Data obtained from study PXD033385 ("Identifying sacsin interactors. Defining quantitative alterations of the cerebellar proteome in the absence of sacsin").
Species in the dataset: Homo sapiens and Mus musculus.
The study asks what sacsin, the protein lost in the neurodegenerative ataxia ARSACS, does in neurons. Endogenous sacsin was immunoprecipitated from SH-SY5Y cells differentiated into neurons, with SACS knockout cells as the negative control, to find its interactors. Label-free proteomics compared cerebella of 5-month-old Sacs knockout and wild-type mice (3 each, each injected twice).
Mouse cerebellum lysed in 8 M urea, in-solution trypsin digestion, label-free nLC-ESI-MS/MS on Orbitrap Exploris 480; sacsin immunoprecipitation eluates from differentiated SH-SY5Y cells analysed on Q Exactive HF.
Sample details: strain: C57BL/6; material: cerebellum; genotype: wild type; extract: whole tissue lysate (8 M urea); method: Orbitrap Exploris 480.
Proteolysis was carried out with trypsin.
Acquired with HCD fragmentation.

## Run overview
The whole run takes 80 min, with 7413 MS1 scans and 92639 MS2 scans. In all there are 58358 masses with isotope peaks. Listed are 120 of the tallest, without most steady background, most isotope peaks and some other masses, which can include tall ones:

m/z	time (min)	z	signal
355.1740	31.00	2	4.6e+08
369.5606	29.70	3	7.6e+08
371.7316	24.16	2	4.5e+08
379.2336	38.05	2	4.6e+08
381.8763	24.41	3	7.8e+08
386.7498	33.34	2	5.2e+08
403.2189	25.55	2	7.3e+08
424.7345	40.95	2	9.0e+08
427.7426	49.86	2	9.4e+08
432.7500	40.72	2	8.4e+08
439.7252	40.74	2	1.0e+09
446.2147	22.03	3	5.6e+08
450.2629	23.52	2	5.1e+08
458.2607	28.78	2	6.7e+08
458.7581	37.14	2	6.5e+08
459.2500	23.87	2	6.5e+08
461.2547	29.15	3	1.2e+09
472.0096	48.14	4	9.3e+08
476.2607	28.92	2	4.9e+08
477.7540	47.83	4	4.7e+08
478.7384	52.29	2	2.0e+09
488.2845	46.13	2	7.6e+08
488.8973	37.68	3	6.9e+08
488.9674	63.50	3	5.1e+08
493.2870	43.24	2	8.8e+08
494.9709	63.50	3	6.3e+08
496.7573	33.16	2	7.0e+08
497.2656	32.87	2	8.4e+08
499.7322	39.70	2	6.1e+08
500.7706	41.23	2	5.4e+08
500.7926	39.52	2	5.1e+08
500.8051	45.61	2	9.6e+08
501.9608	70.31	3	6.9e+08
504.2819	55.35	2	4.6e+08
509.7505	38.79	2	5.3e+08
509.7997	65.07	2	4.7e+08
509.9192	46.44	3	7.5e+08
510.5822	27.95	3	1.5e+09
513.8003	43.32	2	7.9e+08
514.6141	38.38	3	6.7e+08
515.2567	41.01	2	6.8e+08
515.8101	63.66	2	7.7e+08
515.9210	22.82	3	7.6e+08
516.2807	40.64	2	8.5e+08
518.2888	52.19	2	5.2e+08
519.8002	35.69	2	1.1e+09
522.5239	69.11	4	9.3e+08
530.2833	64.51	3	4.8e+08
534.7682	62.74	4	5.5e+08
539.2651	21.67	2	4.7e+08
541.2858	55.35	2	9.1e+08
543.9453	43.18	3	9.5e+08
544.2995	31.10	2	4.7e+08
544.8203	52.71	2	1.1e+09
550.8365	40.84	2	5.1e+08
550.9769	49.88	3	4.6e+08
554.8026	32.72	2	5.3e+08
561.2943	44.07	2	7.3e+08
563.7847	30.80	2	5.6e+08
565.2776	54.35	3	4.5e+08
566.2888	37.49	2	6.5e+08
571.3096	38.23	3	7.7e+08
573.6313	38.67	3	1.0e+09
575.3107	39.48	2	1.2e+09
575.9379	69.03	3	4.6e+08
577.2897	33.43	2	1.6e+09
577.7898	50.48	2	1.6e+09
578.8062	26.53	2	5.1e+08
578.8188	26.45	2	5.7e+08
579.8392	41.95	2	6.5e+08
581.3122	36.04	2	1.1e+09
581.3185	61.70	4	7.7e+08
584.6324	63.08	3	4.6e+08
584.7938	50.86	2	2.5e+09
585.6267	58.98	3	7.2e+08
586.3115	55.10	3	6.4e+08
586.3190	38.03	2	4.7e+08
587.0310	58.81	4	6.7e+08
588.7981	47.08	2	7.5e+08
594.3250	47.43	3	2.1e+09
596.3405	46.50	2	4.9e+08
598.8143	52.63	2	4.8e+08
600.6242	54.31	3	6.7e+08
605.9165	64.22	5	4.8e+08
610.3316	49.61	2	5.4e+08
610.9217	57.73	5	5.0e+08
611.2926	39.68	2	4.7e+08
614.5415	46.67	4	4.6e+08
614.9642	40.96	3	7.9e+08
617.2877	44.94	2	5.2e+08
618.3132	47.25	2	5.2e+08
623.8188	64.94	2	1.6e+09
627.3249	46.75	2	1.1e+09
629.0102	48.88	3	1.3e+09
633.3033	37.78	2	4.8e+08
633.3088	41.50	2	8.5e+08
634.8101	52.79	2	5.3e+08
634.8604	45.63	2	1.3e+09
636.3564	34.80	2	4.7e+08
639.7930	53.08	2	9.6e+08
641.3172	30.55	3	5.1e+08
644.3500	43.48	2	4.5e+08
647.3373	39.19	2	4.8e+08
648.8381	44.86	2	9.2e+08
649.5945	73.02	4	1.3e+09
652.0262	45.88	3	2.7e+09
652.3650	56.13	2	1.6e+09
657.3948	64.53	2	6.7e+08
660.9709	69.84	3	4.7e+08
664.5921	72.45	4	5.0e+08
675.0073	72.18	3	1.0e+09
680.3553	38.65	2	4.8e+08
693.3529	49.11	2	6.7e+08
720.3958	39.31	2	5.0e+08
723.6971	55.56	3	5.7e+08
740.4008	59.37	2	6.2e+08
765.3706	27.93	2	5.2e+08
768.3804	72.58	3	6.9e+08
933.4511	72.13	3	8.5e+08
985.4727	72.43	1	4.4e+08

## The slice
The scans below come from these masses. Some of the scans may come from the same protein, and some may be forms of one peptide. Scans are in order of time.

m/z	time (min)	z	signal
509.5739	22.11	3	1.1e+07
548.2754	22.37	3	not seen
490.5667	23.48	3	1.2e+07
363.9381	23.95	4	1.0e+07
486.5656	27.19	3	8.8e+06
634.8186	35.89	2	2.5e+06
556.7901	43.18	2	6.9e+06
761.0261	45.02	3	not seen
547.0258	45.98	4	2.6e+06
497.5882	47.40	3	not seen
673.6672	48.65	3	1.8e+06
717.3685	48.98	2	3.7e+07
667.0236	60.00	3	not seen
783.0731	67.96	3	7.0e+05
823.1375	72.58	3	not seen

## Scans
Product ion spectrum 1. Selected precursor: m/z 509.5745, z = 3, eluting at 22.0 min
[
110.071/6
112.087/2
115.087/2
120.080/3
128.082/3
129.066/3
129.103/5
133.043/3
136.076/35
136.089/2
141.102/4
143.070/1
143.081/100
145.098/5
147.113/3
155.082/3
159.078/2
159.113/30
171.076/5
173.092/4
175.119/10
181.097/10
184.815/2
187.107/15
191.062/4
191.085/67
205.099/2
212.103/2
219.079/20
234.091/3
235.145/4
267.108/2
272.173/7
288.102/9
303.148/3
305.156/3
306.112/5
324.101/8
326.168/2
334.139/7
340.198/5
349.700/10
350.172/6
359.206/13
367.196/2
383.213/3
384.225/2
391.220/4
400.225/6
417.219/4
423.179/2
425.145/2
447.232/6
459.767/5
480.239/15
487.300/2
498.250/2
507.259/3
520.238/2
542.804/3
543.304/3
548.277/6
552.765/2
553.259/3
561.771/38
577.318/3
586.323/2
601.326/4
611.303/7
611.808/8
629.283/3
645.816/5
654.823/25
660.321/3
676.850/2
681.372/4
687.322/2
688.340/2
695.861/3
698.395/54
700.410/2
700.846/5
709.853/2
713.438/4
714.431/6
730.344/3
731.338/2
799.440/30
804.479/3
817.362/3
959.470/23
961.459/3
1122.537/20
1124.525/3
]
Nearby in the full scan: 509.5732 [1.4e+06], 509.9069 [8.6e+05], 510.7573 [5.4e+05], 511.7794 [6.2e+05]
Putative IDs:
1) SMSVYC[Carbamidomethyl]TPNKPSR, confident
Fragment ions: {"112.087": "Imm-R-NH3", "133.043": "Imm-C(cam)", "136.076": "Imm-Y", "159.113": "SV-CO internal", "175.119": "y1", "187.107": "SV internal", "191.085": "a2", "212.103": "PN internal", "219.079": "b2", "235.145": "y4-H2O^2+", "288.102": "b3-H2O", "306.112": "b3", "324.101": "YC[Carbamidomethyl] internal", "340.198": "PNK internal", "349.700": "y6^2+", "350.172": "SVY internal", "359.206": "y3", "391.220": "y7-H2O^2+", "400.225": "y7^2+", "480.239": "y8^2+", "487.300": "y4", "552.765": "y9-H2O^2+", "553.259": "y9-NH3^2+", "561.771": "y9^2+", "611.303": "y10^2+", "611.808": "y10^2+ M+1", "645.816": "y11-H2O^2+", "654.823": "y11^2+", "681.372": "y6-NH3", "698.395": "y6", "799.440": "y7", "959.470": "y8", "1122.537": "y9"}

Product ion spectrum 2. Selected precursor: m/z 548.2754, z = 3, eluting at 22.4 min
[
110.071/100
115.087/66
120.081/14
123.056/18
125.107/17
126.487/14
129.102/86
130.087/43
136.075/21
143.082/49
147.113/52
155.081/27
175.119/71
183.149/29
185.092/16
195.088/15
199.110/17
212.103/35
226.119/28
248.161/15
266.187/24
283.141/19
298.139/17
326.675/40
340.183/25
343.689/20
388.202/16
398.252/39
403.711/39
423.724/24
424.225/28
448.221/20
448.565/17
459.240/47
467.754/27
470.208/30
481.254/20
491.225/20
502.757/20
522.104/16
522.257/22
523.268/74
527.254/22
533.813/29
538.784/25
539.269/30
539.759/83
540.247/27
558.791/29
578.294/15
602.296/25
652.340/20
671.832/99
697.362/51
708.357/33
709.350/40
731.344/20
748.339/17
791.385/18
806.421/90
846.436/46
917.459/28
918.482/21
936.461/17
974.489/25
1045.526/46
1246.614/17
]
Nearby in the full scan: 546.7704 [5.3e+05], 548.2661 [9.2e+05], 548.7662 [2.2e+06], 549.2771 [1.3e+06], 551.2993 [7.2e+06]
Putative IDs:
1) AASAPEAAQAEEDRVK, fairly confident
Fragment ions: {"115.087": "a2", "129.102": "y1-H2O", "130.087": "y1-NH3", "143.082": "b2", "147.113": "y1", "212.103": "b3-H2O", "283.141": "b4-H2O", "298.139": "APE internal", "388.202": "y6^2+", "423.724": "y7^2+", "523.268": "y9^2+", "527.254": "b6", "558.791": "y10^2+", "671.832": "y12^2+", "846.436": "y7", "974.489": "y8", "1045.526": "y9"}

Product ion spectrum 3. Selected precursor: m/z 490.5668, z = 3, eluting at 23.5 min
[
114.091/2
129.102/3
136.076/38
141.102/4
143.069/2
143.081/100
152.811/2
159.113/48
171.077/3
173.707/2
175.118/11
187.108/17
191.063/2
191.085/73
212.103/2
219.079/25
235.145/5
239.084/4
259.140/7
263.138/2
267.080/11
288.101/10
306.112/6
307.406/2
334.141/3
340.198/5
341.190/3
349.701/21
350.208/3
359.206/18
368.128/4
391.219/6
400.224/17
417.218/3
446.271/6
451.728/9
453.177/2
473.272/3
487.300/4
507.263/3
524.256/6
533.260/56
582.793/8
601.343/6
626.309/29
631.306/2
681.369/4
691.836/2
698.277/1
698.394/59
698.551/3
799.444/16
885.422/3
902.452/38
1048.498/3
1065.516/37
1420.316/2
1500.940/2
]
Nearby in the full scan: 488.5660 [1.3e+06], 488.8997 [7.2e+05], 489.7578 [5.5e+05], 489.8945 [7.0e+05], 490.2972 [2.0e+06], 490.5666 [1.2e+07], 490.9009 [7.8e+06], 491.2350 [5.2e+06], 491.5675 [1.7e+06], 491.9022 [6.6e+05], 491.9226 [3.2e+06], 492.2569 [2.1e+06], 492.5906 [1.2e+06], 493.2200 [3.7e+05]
Against scan 1, the neutral mass is about 57.02 Da lighter. Recurring here: scan 1's b3, y1, y3, y4, y6, y6^2+, y7 and y7^2+. Moved by the same mass, divided by the ion's charge: that scan's y8 to 902.452, y8^2+ to 451.728, y9 to 1065.516, y9^2+ to 533.260, y10^2+ to 582.793.
Putative IDs:
1) SMSVYCTPNKPSR, confident
Fragment ions: {"136.076": "Imm-Y", "159.113": "SV-CO internal", "175.118": "y1", "187.108": "SV internal", "191.085": "a2", "212.103": "PN internal", "219.079": "b2", "235.145": "y4-H2O^2+", "239.084": "YC-CO internal", "263.138": "VY internal", "267.080": "YC internal", "288.101": "b3-H2O", "306.112": "b3", "340.198": "PNK internal", "341.190": "y3-H2O", "349.701": "y6^2+", "359.206": "y3", "368.128": "YCT internal", "391.219": "y7-H2O^2+", "400.224": "y7^2+", "451.728": "y8^2+", "453.177": "SVYC internal", "487.300": "y4", "524.256": "y9-H2O^2+", "533.260": "y9^2+", "582.793": "y10^2+", "601.343": "y5", "626.309": "y11^2+", "681.369": "y6-NH3", "691.836": "y12^2+", "698.394": "y6", "799.444": "y7", "885.422": "y8-NH3", "902.452": "y8", "1048.498": "y9-NH3", "1065.516": "y9"}

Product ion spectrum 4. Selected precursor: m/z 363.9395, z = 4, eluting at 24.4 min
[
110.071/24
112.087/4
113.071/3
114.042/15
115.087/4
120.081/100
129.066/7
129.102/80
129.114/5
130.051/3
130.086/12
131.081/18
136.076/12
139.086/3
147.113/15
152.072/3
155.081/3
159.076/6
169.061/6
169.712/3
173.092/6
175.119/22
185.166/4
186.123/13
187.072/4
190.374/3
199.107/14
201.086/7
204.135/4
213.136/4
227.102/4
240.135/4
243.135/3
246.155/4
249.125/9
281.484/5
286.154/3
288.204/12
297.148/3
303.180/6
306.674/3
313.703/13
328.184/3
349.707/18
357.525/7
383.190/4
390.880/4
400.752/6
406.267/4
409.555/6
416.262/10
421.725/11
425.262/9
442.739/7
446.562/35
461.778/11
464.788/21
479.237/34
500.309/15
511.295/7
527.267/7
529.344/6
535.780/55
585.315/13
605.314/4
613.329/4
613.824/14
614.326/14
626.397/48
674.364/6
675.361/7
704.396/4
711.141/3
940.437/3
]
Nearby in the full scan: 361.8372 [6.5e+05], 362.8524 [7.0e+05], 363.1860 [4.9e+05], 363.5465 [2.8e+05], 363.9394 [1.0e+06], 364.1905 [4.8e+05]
Putative IDs:
1) PEGVIDRC[Carbamidomethyl]THIR, confident
Fragment ions: {"110.071": "Imm-H", "112.087": "Imm-R-NH3", "129.114": "Imm-R", "175.119": "y1", "199.107": "a2", "213.136": "y3^2+", "227.102": "b2", "281.484": "y6^3+", "288.204": "y2", "328.184": "VID internal", "357.525": "y8^3+", "383.190": "b4", "409.555": "y10^3+", "421.725": "y6^2+", "425.262": "y3", "479.237": "y7^2+", "527.267": "y8-NH3^2+", "535.780": "y8^2+", "585.315": "y9^2+", "605.314": "y10-NH3^2+", "613.824": "y10^2+", "614.326": "y10^2+ M+1", "940.437": "y7-NH3"}

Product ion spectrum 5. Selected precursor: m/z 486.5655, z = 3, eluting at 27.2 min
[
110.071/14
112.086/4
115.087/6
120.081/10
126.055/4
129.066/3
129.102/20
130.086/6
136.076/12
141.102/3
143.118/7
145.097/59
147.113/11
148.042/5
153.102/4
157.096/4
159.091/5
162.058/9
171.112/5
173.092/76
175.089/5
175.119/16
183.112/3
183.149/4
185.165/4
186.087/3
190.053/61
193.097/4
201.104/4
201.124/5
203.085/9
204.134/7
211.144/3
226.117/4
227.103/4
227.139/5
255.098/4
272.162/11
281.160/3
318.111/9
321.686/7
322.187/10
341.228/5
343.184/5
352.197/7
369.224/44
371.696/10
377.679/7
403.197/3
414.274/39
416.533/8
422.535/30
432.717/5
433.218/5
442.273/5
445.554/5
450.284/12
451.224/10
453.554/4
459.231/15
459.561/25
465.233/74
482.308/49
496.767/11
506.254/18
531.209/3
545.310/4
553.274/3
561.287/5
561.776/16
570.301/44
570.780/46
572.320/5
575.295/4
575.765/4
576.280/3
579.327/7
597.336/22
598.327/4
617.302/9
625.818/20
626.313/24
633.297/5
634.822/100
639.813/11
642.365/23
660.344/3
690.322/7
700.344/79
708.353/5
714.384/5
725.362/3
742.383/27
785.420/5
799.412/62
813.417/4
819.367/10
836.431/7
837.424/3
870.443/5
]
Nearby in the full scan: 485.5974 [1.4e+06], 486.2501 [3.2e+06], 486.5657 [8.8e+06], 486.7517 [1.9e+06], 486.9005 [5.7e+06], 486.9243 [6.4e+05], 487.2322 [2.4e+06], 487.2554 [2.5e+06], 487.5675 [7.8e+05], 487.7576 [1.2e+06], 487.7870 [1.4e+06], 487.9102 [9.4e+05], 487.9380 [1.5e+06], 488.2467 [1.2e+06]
Putative IDs:
1) [Acetyl]-M[Oxidation]EFRQEEFRK, confident
Fragment ions: {"112.086": "Imm-R-NH3", "120.081": "Imm-F", "129.102": "y1-H2O", "130.086": "y1-NH3", "147.113": "y1", "162.058": "a1", "190.053": "b1", "255.098": "b2-CH4SO", "281.160": "y4-H2O^2+", "433.218": "EFR internal", "450.284": "y3", "465.233": "precursor-CH4SO^3+", "496.767": "y7^2+", "570.301": "y8^2+", "579.327": "y4", "625.818": "y9-H2O^2+", "626.313": "y9-NH3^2+", "634.822": "y9^2+", "836.431": "y6"}

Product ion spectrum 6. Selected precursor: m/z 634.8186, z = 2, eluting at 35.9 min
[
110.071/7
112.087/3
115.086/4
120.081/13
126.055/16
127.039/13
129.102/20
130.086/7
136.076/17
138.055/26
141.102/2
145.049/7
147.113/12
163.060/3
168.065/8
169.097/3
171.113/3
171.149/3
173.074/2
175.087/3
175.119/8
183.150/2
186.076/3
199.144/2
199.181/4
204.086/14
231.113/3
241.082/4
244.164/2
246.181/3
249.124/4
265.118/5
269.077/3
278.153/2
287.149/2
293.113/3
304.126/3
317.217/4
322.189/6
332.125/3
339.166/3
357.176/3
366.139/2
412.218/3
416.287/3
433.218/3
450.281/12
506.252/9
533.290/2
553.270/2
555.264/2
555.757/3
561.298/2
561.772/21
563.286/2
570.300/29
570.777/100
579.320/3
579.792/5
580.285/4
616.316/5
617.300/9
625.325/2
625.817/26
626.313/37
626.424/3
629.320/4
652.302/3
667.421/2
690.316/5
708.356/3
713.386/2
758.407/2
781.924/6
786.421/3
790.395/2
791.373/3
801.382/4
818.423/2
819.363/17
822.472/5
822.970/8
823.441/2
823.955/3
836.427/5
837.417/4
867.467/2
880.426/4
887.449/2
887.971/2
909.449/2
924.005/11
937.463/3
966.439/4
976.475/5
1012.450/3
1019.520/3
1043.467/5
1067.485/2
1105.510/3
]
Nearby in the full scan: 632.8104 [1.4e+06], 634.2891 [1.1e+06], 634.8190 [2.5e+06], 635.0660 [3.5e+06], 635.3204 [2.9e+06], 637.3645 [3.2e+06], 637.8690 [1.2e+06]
Relative to scan 5, the neutral mass is about 189.05 Da lighter. The peaks in common include scan 5's y1, y3, y4, y6 and y8^2+.
Putative IDs:
1) EFRQEEFRK, fairly confident
Fragment ions: {"112.087": "Imm-R-NH3", "120.081": "Imm-F", "129.102": "y1-H2O", "130.086": "y1-NH3", "147.113": "y1", "249.124": "a2", "433.218": "b3", "450.281": "y3", "561.298": "y8-H2O^2+", "561.772": "b8^2+", "570.300": "y8^2+", "579.320": "y4", "625.817": "precursor-H2O^2+", "626.313": "precursor-NH3^2+", "690.316": "b5", "708.356": "y5", "818.423": "y6-H2O", "819.363": "b6", "836.427": "y6", "966.439": "b7", "1105.510": "b8-NH3"}

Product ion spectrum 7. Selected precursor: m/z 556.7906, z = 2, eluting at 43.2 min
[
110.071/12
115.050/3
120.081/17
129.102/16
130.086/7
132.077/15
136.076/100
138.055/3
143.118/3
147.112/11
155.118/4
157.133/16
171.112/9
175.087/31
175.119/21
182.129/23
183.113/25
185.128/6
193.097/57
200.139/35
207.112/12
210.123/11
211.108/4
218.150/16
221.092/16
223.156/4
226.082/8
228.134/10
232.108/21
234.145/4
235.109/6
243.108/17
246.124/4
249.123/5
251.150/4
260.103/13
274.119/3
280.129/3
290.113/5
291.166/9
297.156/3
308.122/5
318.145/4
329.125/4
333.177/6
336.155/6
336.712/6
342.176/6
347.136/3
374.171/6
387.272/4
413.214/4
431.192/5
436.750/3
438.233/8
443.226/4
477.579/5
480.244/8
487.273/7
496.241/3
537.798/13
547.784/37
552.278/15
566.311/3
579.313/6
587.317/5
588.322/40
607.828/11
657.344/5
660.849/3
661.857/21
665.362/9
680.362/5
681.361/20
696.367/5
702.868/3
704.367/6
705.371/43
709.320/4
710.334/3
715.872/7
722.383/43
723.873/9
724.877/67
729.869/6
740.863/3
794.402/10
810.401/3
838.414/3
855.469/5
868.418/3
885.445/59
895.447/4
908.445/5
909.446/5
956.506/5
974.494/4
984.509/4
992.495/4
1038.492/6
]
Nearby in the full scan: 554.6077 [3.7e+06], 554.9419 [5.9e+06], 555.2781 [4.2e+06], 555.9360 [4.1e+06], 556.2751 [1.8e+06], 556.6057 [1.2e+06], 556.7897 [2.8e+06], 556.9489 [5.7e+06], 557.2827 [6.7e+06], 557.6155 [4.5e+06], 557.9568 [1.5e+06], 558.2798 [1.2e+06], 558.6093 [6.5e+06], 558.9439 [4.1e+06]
Putative IDs:
1) QVYGLNFGSK, confident
Fragment ions: {"120.081": "Imm-F", "129.102": "y1-H2O", "130.086": "y1-NH3", "136.076": "Imm-Y", "147.112": "y1", "200.139": "a2", "210.123": "b2-H2O", "211.108": "b2-NH3", "228.134": "b2", "234.145": "y2", "291.166": "y3", "374.171": "b3-NH3", "431.192": "b4-NH3", "438.233": "y4", "443.226": "y8^2+", "547.784": "precursor-H2O^2+", "552.278": "y5", "665.362": "y6", "704.367": "y7-H2O", "722.383": "y7", "868.418": "y8-NH3", "885.445": "y8", "984.509": "y9"}

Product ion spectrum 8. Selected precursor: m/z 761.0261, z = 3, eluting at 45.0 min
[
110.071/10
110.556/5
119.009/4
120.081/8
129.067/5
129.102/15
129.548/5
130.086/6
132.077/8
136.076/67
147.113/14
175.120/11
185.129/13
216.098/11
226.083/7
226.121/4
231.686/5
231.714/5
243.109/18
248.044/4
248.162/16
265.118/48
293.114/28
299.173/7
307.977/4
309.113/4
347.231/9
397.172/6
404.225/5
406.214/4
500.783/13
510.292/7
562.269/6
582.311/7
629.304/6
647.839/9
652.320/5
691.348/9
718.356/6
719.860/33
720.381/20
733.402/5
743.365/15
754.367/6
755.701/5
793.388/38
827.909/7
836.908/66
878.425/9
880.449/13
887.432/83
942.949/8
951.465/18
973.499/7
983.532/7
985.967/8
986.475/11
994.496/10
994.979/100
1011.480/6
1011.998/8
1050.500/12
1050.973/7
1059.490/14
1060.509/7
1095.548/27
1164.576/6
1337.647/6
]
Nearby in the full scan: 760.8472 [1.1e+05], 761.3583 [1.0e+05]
Putative IDs:
1) YESQTSFGSMYPTRIEGATR, confident
Fragment ions: {"120.081": "Imm-F", "129.067": "GA internal", "136.076": "Imm-Y", "175.120": "y1", "216.098": "SQ internal", "265.118": "a2", "293.114": "b2", "404.225": "y4", "500.783": "y9^2+", "582.311": "y10^2+", "647.839": "y11^2+", "691.348": "y12^2+", "719.860": "y13^2+", "793.388": "y14^2+", "827.909": "y15-H2O^2+", "836.908": "y15^2+", "878.425": "y16-H2O^2+", "887.432": "y16^2+", "942.949": "y17-NH3^2+", "951.465": "y17^2+", "983.532": "y9-NH3", "985.967": "y18-H2O^2+", "986.475": "y18-NH3^2+", "994.979": "y18^2+", "1050.500": "y19-H2O^2+", "1050.973": "y19-NH3^2+", "1059.490": "y19^2+"}

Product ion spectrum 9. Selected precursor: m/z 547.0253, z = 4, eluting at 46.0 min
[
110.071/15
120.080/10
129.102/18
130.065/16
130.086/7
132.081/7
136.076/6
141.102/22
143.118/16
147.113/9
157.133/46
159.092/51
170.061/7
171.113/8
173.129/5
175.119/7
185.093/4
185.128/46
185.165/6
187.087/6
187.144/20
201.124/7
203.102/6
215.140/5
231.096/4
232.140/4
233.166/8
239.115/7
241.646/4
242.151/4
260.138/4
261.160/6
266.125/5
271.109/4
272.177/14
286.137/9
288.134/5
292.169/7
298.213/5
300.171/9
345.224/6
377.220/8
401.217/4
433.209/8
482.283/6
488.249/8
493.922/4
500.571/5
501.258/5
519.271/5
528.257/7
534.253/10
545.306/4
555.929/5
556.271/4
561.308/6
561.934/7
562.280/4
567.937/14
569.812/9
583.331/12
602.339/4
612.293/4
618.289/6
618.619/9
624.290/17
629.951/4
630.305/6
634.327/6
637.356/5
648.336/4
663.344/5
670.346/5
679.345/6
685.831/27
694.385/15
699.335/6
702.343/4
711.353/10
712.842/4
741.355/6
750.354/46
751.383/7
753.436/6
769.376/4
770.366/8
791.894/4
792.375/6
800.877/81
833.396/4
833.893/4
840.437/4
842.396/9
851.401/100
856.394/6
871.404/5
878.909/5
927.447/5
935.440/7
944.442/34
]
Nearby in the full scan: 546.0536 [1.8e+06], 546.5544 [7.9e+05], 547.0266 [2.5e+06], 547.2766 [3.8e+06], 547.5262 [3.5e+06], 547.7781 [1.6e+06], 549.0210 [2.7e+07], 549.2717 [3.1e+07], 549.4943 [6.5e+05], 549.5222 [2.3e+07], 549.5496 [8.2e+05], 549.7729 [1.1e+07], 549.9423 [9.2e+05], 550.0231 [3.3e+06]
Putative IDs:
1) IAIWTTECENRDAVTHIGR, confident
Fragment ions: {"110.071": "Imm-H", "143.118": "AV-CO internal", "157.133": "a2", "159.092": "Imm-W", "171.113": "AV internal", "173.129": "VT-CO internal", "175.119": "y1", "185.093": "TT-H2O internal", "185.128": "b2", "201.124": "VT internal", "203.102": "TT internal", "231.096": "TE internal", "232.140": "y2", "239.115": "TH internal", "241.646": "y4^2+", "260.138": "WT-CO internal", "272.177": "IW-CO internal", "286.137": "DAV internal", "288.134": "WT internal", "292.169": "y5^2+", "298.213": "b3", "300.171": "IW internal", "345.224": "y3", "377.220": "y7^2+", "401.217": "IWT internal", "482.283": "y4", "500.571": "y13^3+", "534.253": "y14^3+", "567.937": "y15^3+", "569.812": "y10^2+", "583.331": "y5", "634.327": "y11^2+", "685.831": "y12^2+", "741.355": "y13-H2O^2+", "750.354": "y13^2+", "753.436": "y7", "800.877": "y14^2+", "842.396": "y15-H2O^2+", "851.401": "y15^2+", "935.440": "y16-H2O^2+", "944.442": "y16^2+"}

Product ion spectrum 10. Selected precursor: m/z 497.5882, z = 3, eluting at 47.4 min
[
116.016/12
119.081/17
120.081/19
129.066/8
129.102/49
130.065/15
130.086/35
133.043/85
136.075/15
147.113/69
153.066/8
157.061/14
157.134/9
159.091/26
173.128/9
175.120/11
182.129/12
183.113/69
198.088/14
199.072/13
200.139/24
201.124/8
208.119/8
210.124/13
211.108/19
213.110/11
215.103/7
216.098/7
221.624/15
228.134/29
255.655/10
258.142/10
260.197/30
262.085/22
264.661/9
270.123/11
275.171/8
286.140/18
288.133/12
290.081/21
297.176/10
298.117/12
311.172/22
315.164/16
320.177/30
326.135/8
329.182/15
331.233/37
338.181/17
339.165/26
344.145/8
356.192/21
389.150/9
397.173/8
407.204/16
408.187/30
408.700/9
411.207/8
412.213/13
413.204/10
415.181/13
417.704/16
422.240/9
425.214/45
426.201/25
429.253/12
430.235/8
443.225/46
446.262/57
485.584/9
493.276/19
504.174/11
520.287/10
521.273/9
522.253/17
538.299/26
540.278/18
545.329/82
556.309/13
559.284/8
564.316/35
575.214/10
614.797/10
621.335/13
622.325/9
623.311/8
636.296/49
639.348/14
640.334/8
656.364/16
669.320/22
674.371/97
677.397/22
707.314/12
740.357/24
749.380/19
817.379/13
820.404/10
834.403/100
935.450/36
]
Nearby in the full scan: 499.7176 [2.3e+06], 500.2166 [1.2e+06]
Putative IDs:
1) QVQSLTC[Carbamidomethyl]EVDALK, confident
Fragment ions: {"129.102": "y1-H2O", "130.086": "y1-NH3", "133.043": "Imm-C(cam)", "147.113": "y1", "173.128": "SL-CO internal", "183.113": "SL-H2O internal", "198.088": "QS-H2O internal", "200.139": "a2", "201.124": "SL internal", "210.124": "b2-H2O", "211.108": "b2-NH3", "215.103": "VD internal", "216.098": "QS internal", "228.134": "b2", "260.197": "y2", "262.085": "TC[Carbamidomethyl] internal", "286.140": "VDA internal", "290.081": "C[Carbamidomethyl]E internal", "311.172": "QSL-H2O internal", "315.164": "VQS internal", "326.135": "EVD-H2O internal", "329.182": "QSL internal", "331.233": "y3", "338.181": "b3-H2O", "339.165": "b3-NH3", "344.145": "EVD internal", "356.192": "b3", "389.150": "C[Carbamidomethyl]EV internal", "408.700": "y7-H2O^2+", "415.181": "EVDA internal", "417.704": "y7^2+", "425.214": "b4-H2O", "426.201": "b4-NH3", "443.225": "b4", "446.262": "y4", "504.174": "C[Carbamidomethyl]EVD internal", "538.299": "b5-H2O", "545.329": "y5", "556.309": "b5", "559.284": "y10-H2O^2+", "623.311": "y11-H2O^2+", "639.348": "b6-H2O", "640.334": "b6-NH3", "656.364": "y6-H2O", "674.371": "y6", "834.403": "y7", "935.450": "y8"}

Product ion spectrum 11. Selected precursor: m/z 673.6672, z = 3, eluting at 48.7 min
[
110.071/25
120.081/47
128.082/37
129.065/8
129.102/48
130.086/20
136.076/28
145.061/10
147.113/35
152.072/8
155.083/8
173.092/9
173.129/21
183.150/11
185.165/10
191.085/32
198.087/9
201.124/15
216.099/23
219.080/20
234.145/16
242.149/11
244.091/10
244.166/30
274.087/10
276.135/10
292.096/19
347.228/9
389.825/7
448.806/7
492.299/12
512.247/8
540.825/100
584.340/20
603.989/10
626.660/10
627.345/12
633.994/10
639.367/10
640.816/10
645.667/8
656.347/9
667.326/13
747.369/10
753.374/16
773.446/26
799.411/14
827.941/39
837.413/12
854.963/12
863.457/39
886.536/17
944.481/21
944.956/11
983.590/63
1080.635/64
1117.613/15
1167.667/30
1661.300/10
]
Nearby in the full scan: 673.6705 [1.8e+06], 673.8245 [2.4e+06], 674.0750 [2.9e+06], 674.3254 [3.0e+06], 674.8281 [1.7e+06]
Putative IDs:
1) MSQDDFQSPPIVELREK, confident
Fragment ions: {"120.081": "Imm-F", "129.102": "y1-H2O", "130.086": "y1-NH3", "147.113": "y1", "191.085": "a2", "198.087": "SQ-H2O internal", "216.099": "SQ internal", "219.080": "b2", "244.091": "QD internal", "276.135": "FQ internal", "492.299": "y8^2+", "540.825": "y9^2+", "584.340": "y10^2+", "639.367": "y11-H2O^2+", "773.446": "y6", "886.536": "y7", "944.481": "y16^2+", "983.590": "y8", "1080.635": "y9", "1167.667": "y10"}

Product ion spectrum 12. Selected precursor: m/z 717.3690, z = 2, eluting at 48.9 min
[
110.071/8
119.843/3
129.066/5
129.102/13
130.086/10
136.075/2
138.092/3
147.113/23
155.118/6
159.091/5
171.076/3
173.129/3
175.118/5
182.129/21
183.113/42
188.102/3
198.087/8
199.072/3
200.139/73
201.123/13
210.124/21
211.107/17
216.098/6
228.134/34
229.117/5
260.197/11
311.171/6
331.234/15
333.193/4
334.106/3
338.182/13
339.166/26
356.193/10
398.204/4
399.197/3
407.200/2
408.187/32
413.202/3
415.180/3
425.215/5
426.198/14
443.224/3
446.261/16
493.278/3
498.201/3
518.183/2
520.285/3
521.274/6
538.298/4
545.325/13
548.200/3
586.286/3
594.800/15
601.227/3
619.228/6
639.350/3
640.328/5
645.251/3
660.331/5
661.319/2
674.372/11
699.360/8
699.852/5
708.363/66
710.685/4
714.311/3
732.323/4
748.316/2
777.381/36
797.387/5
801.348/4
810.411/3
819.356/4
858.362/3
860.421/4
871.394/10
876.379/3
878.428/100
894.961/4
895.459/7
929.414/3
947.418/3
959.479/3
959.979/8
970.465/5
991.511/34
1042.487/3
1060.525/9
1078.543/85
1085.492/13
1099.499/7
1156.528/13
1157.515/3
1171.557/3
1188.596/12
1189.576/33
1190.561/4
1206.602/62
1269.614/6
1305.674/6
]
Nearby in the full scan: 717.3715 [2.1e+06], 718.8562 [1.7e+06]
Against scan 10, the neutral mass is about 57.02 Da lighter. Recurring here: scan 10's b3, b4, y1, y2, y3, y4, y5 and y6. Shifted by that mass: scan 10's y7 to 777.381, y8 to 878.428.
Putative IDs:
1) QVQSLTCEVDALK, confident
Fragment ions: {"129.102": "y1-H2O", "130.086": "y1-NH3", "147.113": "y1", "173.129": "SL-CO internal", "183.113": "SL-H2O internal", "188.102": "QS-CO internal", "198.087": "QS-H2O internal", "200.139": "a2", "201.123": "SL internal", "210.124": "b2-H2O", "211.107": "b2-NH3", "216.098": "QS internal", "228.134": "b2", "229.117": "EV internal", "260.197": "y2", "331.234": "y3", "334.106": "TCE internal", "338.182": "b3-H2O", "339.166": "b3-NH3", "356.193": "b3", "415.180": "EVDA internal", "425.215": "b4-H2O", "426.198": "b4-NH3", "443.224": "b4", "446.261": "y4", "538.298": "b5-H2O", "545.325": "y5", "594.800": "y11-H2O^2+", "639.350": "b6-H2O", "640.328": "b6-NH3", "674.372": "y6", "708.363": "precursor-H2O^2+", "777.381": "y7", "860.421": "y8-H2O", "871.394": "b8-H2O", "878.428": "y8", "970.465": "b9-H2O", "991.511": "y9", "1060.525": "y10-H2O", "1078.543": "y10", "1085.492": "b10-H2O", "1156.528": "b11-H2O", "1157.515": "b11-NH3", "1188.596": "y11-H2O", "1189.576": "y11-NH3", "1206.602": "y11", "1269.614": "b12-H2O", "1305.674": "y12"}

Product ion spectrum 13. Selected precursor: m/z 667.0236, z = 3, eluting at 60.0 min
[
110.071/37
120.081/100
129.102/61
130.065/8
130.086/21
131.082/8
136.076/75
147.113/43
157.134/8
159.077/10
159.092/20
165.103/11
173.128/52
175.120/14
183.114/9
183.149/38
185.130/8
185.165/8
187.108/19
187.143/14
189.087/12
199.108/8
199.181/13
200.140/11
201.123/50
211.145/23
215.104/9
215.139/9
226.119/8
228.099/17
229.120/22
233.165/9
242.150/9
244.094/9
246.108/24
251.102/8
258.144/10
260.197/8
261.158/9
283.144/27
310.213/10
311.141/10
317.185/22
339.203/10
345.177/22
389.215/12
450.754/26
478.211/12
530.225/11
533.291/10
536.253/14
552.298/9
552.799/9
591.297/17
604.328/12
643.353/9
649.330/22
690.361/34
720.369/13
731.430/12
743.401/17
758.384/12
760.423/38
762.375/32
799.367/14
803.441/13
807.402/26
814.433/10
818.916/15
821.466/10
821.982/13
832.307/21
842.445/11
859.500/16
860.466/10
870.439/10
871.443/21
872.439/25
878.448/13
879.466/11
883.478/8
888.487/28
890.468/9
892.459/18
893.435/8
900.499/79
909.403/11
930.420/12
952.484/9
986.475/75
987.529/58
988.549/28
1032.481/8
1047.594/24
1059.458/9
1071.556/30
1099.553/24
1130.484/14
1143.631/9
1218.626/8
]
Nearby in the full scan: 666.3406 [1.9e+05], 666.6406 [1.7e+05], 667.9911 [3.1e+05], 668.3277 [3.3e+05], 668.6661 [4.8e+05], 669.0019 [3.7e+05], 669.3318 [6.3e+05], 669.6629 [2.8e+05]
Putative IDs:
1) DLVRVC[Carbamidomethyl]ENIPIVLC[Carbamidomethyl]GNK, fairly confident
Fragment ions: {"129.102": "y1-H2O", "130.086": "y1-NH3", "131.082": "y2^2+", "147.113": "y1", "201.123": "a2", "229.120": "b2", "261.158": "y2", "310.213": "PIV internal", "450.754": "y8^2+", "478.211": "y4", "591.297": "y5", "690.361": "y6", "743.401": "b6", "758.384": "y13^2+", "803.441": "y7", "872.439": "b7", "883.478": "y8-NH3", "900.499": "y8", "986.475": "b8", "1099.553": "b9"}

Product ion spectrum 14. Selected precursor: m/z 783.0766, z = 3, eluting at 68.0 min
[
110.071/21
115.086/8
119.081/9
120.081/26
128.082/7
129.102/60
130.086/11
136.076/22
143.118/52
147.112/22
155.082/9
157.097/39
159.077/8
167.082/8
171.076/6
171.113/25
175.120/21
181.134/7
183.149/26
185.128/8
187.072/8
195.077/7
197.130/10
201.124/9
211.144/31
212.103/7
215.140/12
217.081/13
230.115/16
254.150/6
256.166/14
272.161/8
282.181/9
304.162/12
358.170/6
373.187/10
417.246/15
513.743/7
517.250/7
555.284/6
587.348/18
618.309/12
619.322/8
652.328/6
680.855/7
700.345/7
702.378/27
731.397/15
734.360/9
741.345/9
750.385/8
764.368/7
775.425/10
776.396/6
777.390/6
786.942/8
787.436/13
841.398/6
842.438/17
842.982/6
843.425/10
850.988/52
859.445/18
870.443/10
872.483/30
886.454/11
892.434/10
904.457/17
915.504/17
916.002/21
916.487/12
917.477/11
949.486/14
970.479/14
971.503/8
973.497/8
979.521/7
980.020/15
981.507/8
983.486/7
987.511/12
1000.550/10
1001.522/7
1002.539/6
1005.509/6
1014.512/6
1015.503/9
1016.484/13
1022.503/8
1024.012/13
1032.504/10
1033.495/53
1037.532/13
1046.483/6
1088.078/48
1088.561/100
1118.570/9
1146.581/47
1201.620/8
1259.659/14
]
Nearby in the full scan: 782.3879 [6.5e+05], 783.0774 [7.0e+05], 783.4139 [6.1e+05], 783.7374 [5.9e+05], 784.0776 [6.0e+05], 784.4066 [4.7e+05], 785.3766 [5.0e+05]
Putative IDs:
1) LRYLNDEELITQQLNDLEK, confident
Fragment ions: {"129.102": "y1-H2O", "130.086": "y1-NH3", "136.076": "Imm-Y", "147.112": "y1", "358.170": "TQQ internal", "517.250": "b8^2+", "618.309": "y5", "680.855": "b11^2+", "731.397": "y6", "775.425": "b6", "777.390": "precursor-NH3^3+", "842.438": "y7-NH3", "859.445": "y7", "886.454": "b7-H2O", "892.434": "y15-H2O^2+", "904.457": "b7", "949.486": "y16-NH3^2+", "970.479": "y8-NH3", "987.511": "y8", "1015.503": "b8-H2O", "1016.484": "b8-NH3", "1033.495": "b8", "1088.561": "y9", "1146.581": "b9", "1201.620": "y10", "1259.659": "b10"}

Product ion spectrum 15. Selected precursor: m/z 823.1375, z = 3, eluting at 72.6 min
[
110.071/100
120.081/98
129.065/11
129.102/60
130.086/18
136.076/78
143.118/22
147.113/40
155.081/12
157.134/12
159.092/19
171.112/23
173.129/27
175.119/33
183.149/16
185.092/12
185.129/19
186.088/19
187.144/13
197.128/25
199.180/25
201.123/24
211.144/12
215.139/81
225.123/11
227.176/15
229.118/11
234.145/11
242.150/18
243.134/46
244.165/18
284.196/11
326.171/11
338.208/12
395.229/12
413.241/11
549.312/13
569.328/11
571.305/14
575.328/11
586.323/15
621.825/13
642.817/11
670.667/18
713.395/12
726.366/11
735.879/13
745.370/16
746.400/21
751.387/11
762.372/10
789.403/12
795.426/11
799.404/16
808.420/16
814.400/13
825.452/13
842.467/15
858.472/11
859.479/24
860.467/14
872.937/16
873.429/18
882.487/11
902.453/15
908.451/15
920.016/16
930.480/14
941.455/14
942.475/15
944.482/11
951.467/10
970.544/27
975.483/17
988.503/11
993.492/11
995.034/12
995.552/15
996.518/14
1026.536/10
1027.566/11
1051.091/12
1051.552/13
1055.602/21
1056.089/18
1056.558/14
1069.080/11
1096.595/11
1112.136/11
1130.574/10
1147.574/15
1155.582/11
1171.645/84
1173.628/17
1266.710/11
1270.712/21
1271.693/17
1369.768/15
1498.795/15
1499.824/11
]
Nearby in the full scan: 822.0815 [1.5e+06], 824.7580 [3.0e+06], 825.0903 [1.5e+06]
Putative IDs:
1) EILGLTGVALEVVPPRFPETLSK with an M+2 precursor, fairly confident
Fragment ions: {"120.081": "Imm-F", "129.102": "y1-H2O", "130.086": "y1-NH3", "147.113": "y1", "215.139": "a2", "225.123": "b2-H2O", "234.145": "y2", "243.134": "b2", "284.196": "ILG internal", "338.208": "b3-H2O", "395.229": "b4-H2O", "413.241": "b4", "586.323": "y10^2+", "920.016": "y17^2+", "970.544": "y18^2+", "1051.091": "b20-H2O^2+", "1055.602": "y20^2+", "1112.136": "y21^2+", "1171.645": "y10", "1270.712": "y11", "1369.768": "y12"}

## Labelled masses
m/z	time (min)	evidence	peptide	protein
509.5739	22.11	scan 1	SMSVYC[Carbamidomethyl]TPNKPSR	Atp2a2
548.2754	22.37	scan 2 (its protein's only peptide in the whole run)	AASAPEAAQAEEDRVK	Tdp2 (rests on one peptide)
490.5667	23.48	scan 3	SMSVYCTPNKPSR	Atp2a2
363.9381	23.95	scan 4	PEGVIDRC[Carbamidomethyl]THIR	Atp2a2
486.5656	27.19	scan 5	[Acetyl]-M[Oxidation]EFRQEEFRK	Slc17a7
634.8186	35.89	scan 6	EFRQEEFRK	Slc17a7
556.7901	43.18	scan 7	QVYGLNFGSK	Enah
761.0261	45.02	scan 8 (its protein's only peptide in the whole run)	YESQTSFGSMYPTRIEGATR	Cxxc1 (rests on one peptide)
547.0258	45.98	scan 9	IAIWTTECENRDAVTHIGR	Eif4e
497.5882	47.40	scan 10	QVQSLTC[Carbamidomethyl]EVDALK	Vim
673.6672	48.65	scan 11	MSQDDFQSPPIVELREK	Elmo2
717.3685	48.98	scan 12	QVQSLTCEVDALK	Vim
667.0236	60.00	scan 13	DLVRVC[Carbamidomethyl]ENIPIVLC[Carbamidomethyl]GNK	Ran (or a close relative)
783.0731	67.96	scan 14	LRYLNDEELITQQLNDLEK	Srcin1
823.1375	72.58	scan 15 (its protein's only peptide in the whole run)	EILGLTGVALEVVPPRFPETLSK with an M+2 precursor	Uncharacterized protein (Q9D927) (rests on one peptide)

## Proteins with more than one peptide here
- Scans 1, 3 and 4: 2 peptides of Sarcoplasmic/endoplasmic reticulum calcium ATPase 2 (Atp2a2, O55143). These scans cover residues 493-505 and 517-528 of its 1044 residues.
- Scans 5 and 6: 2 peptides of Vesicular glutamate transporter 1 (Slc17a7, Q3TXX4). These scans cover residues 1-10 of its 560 residues.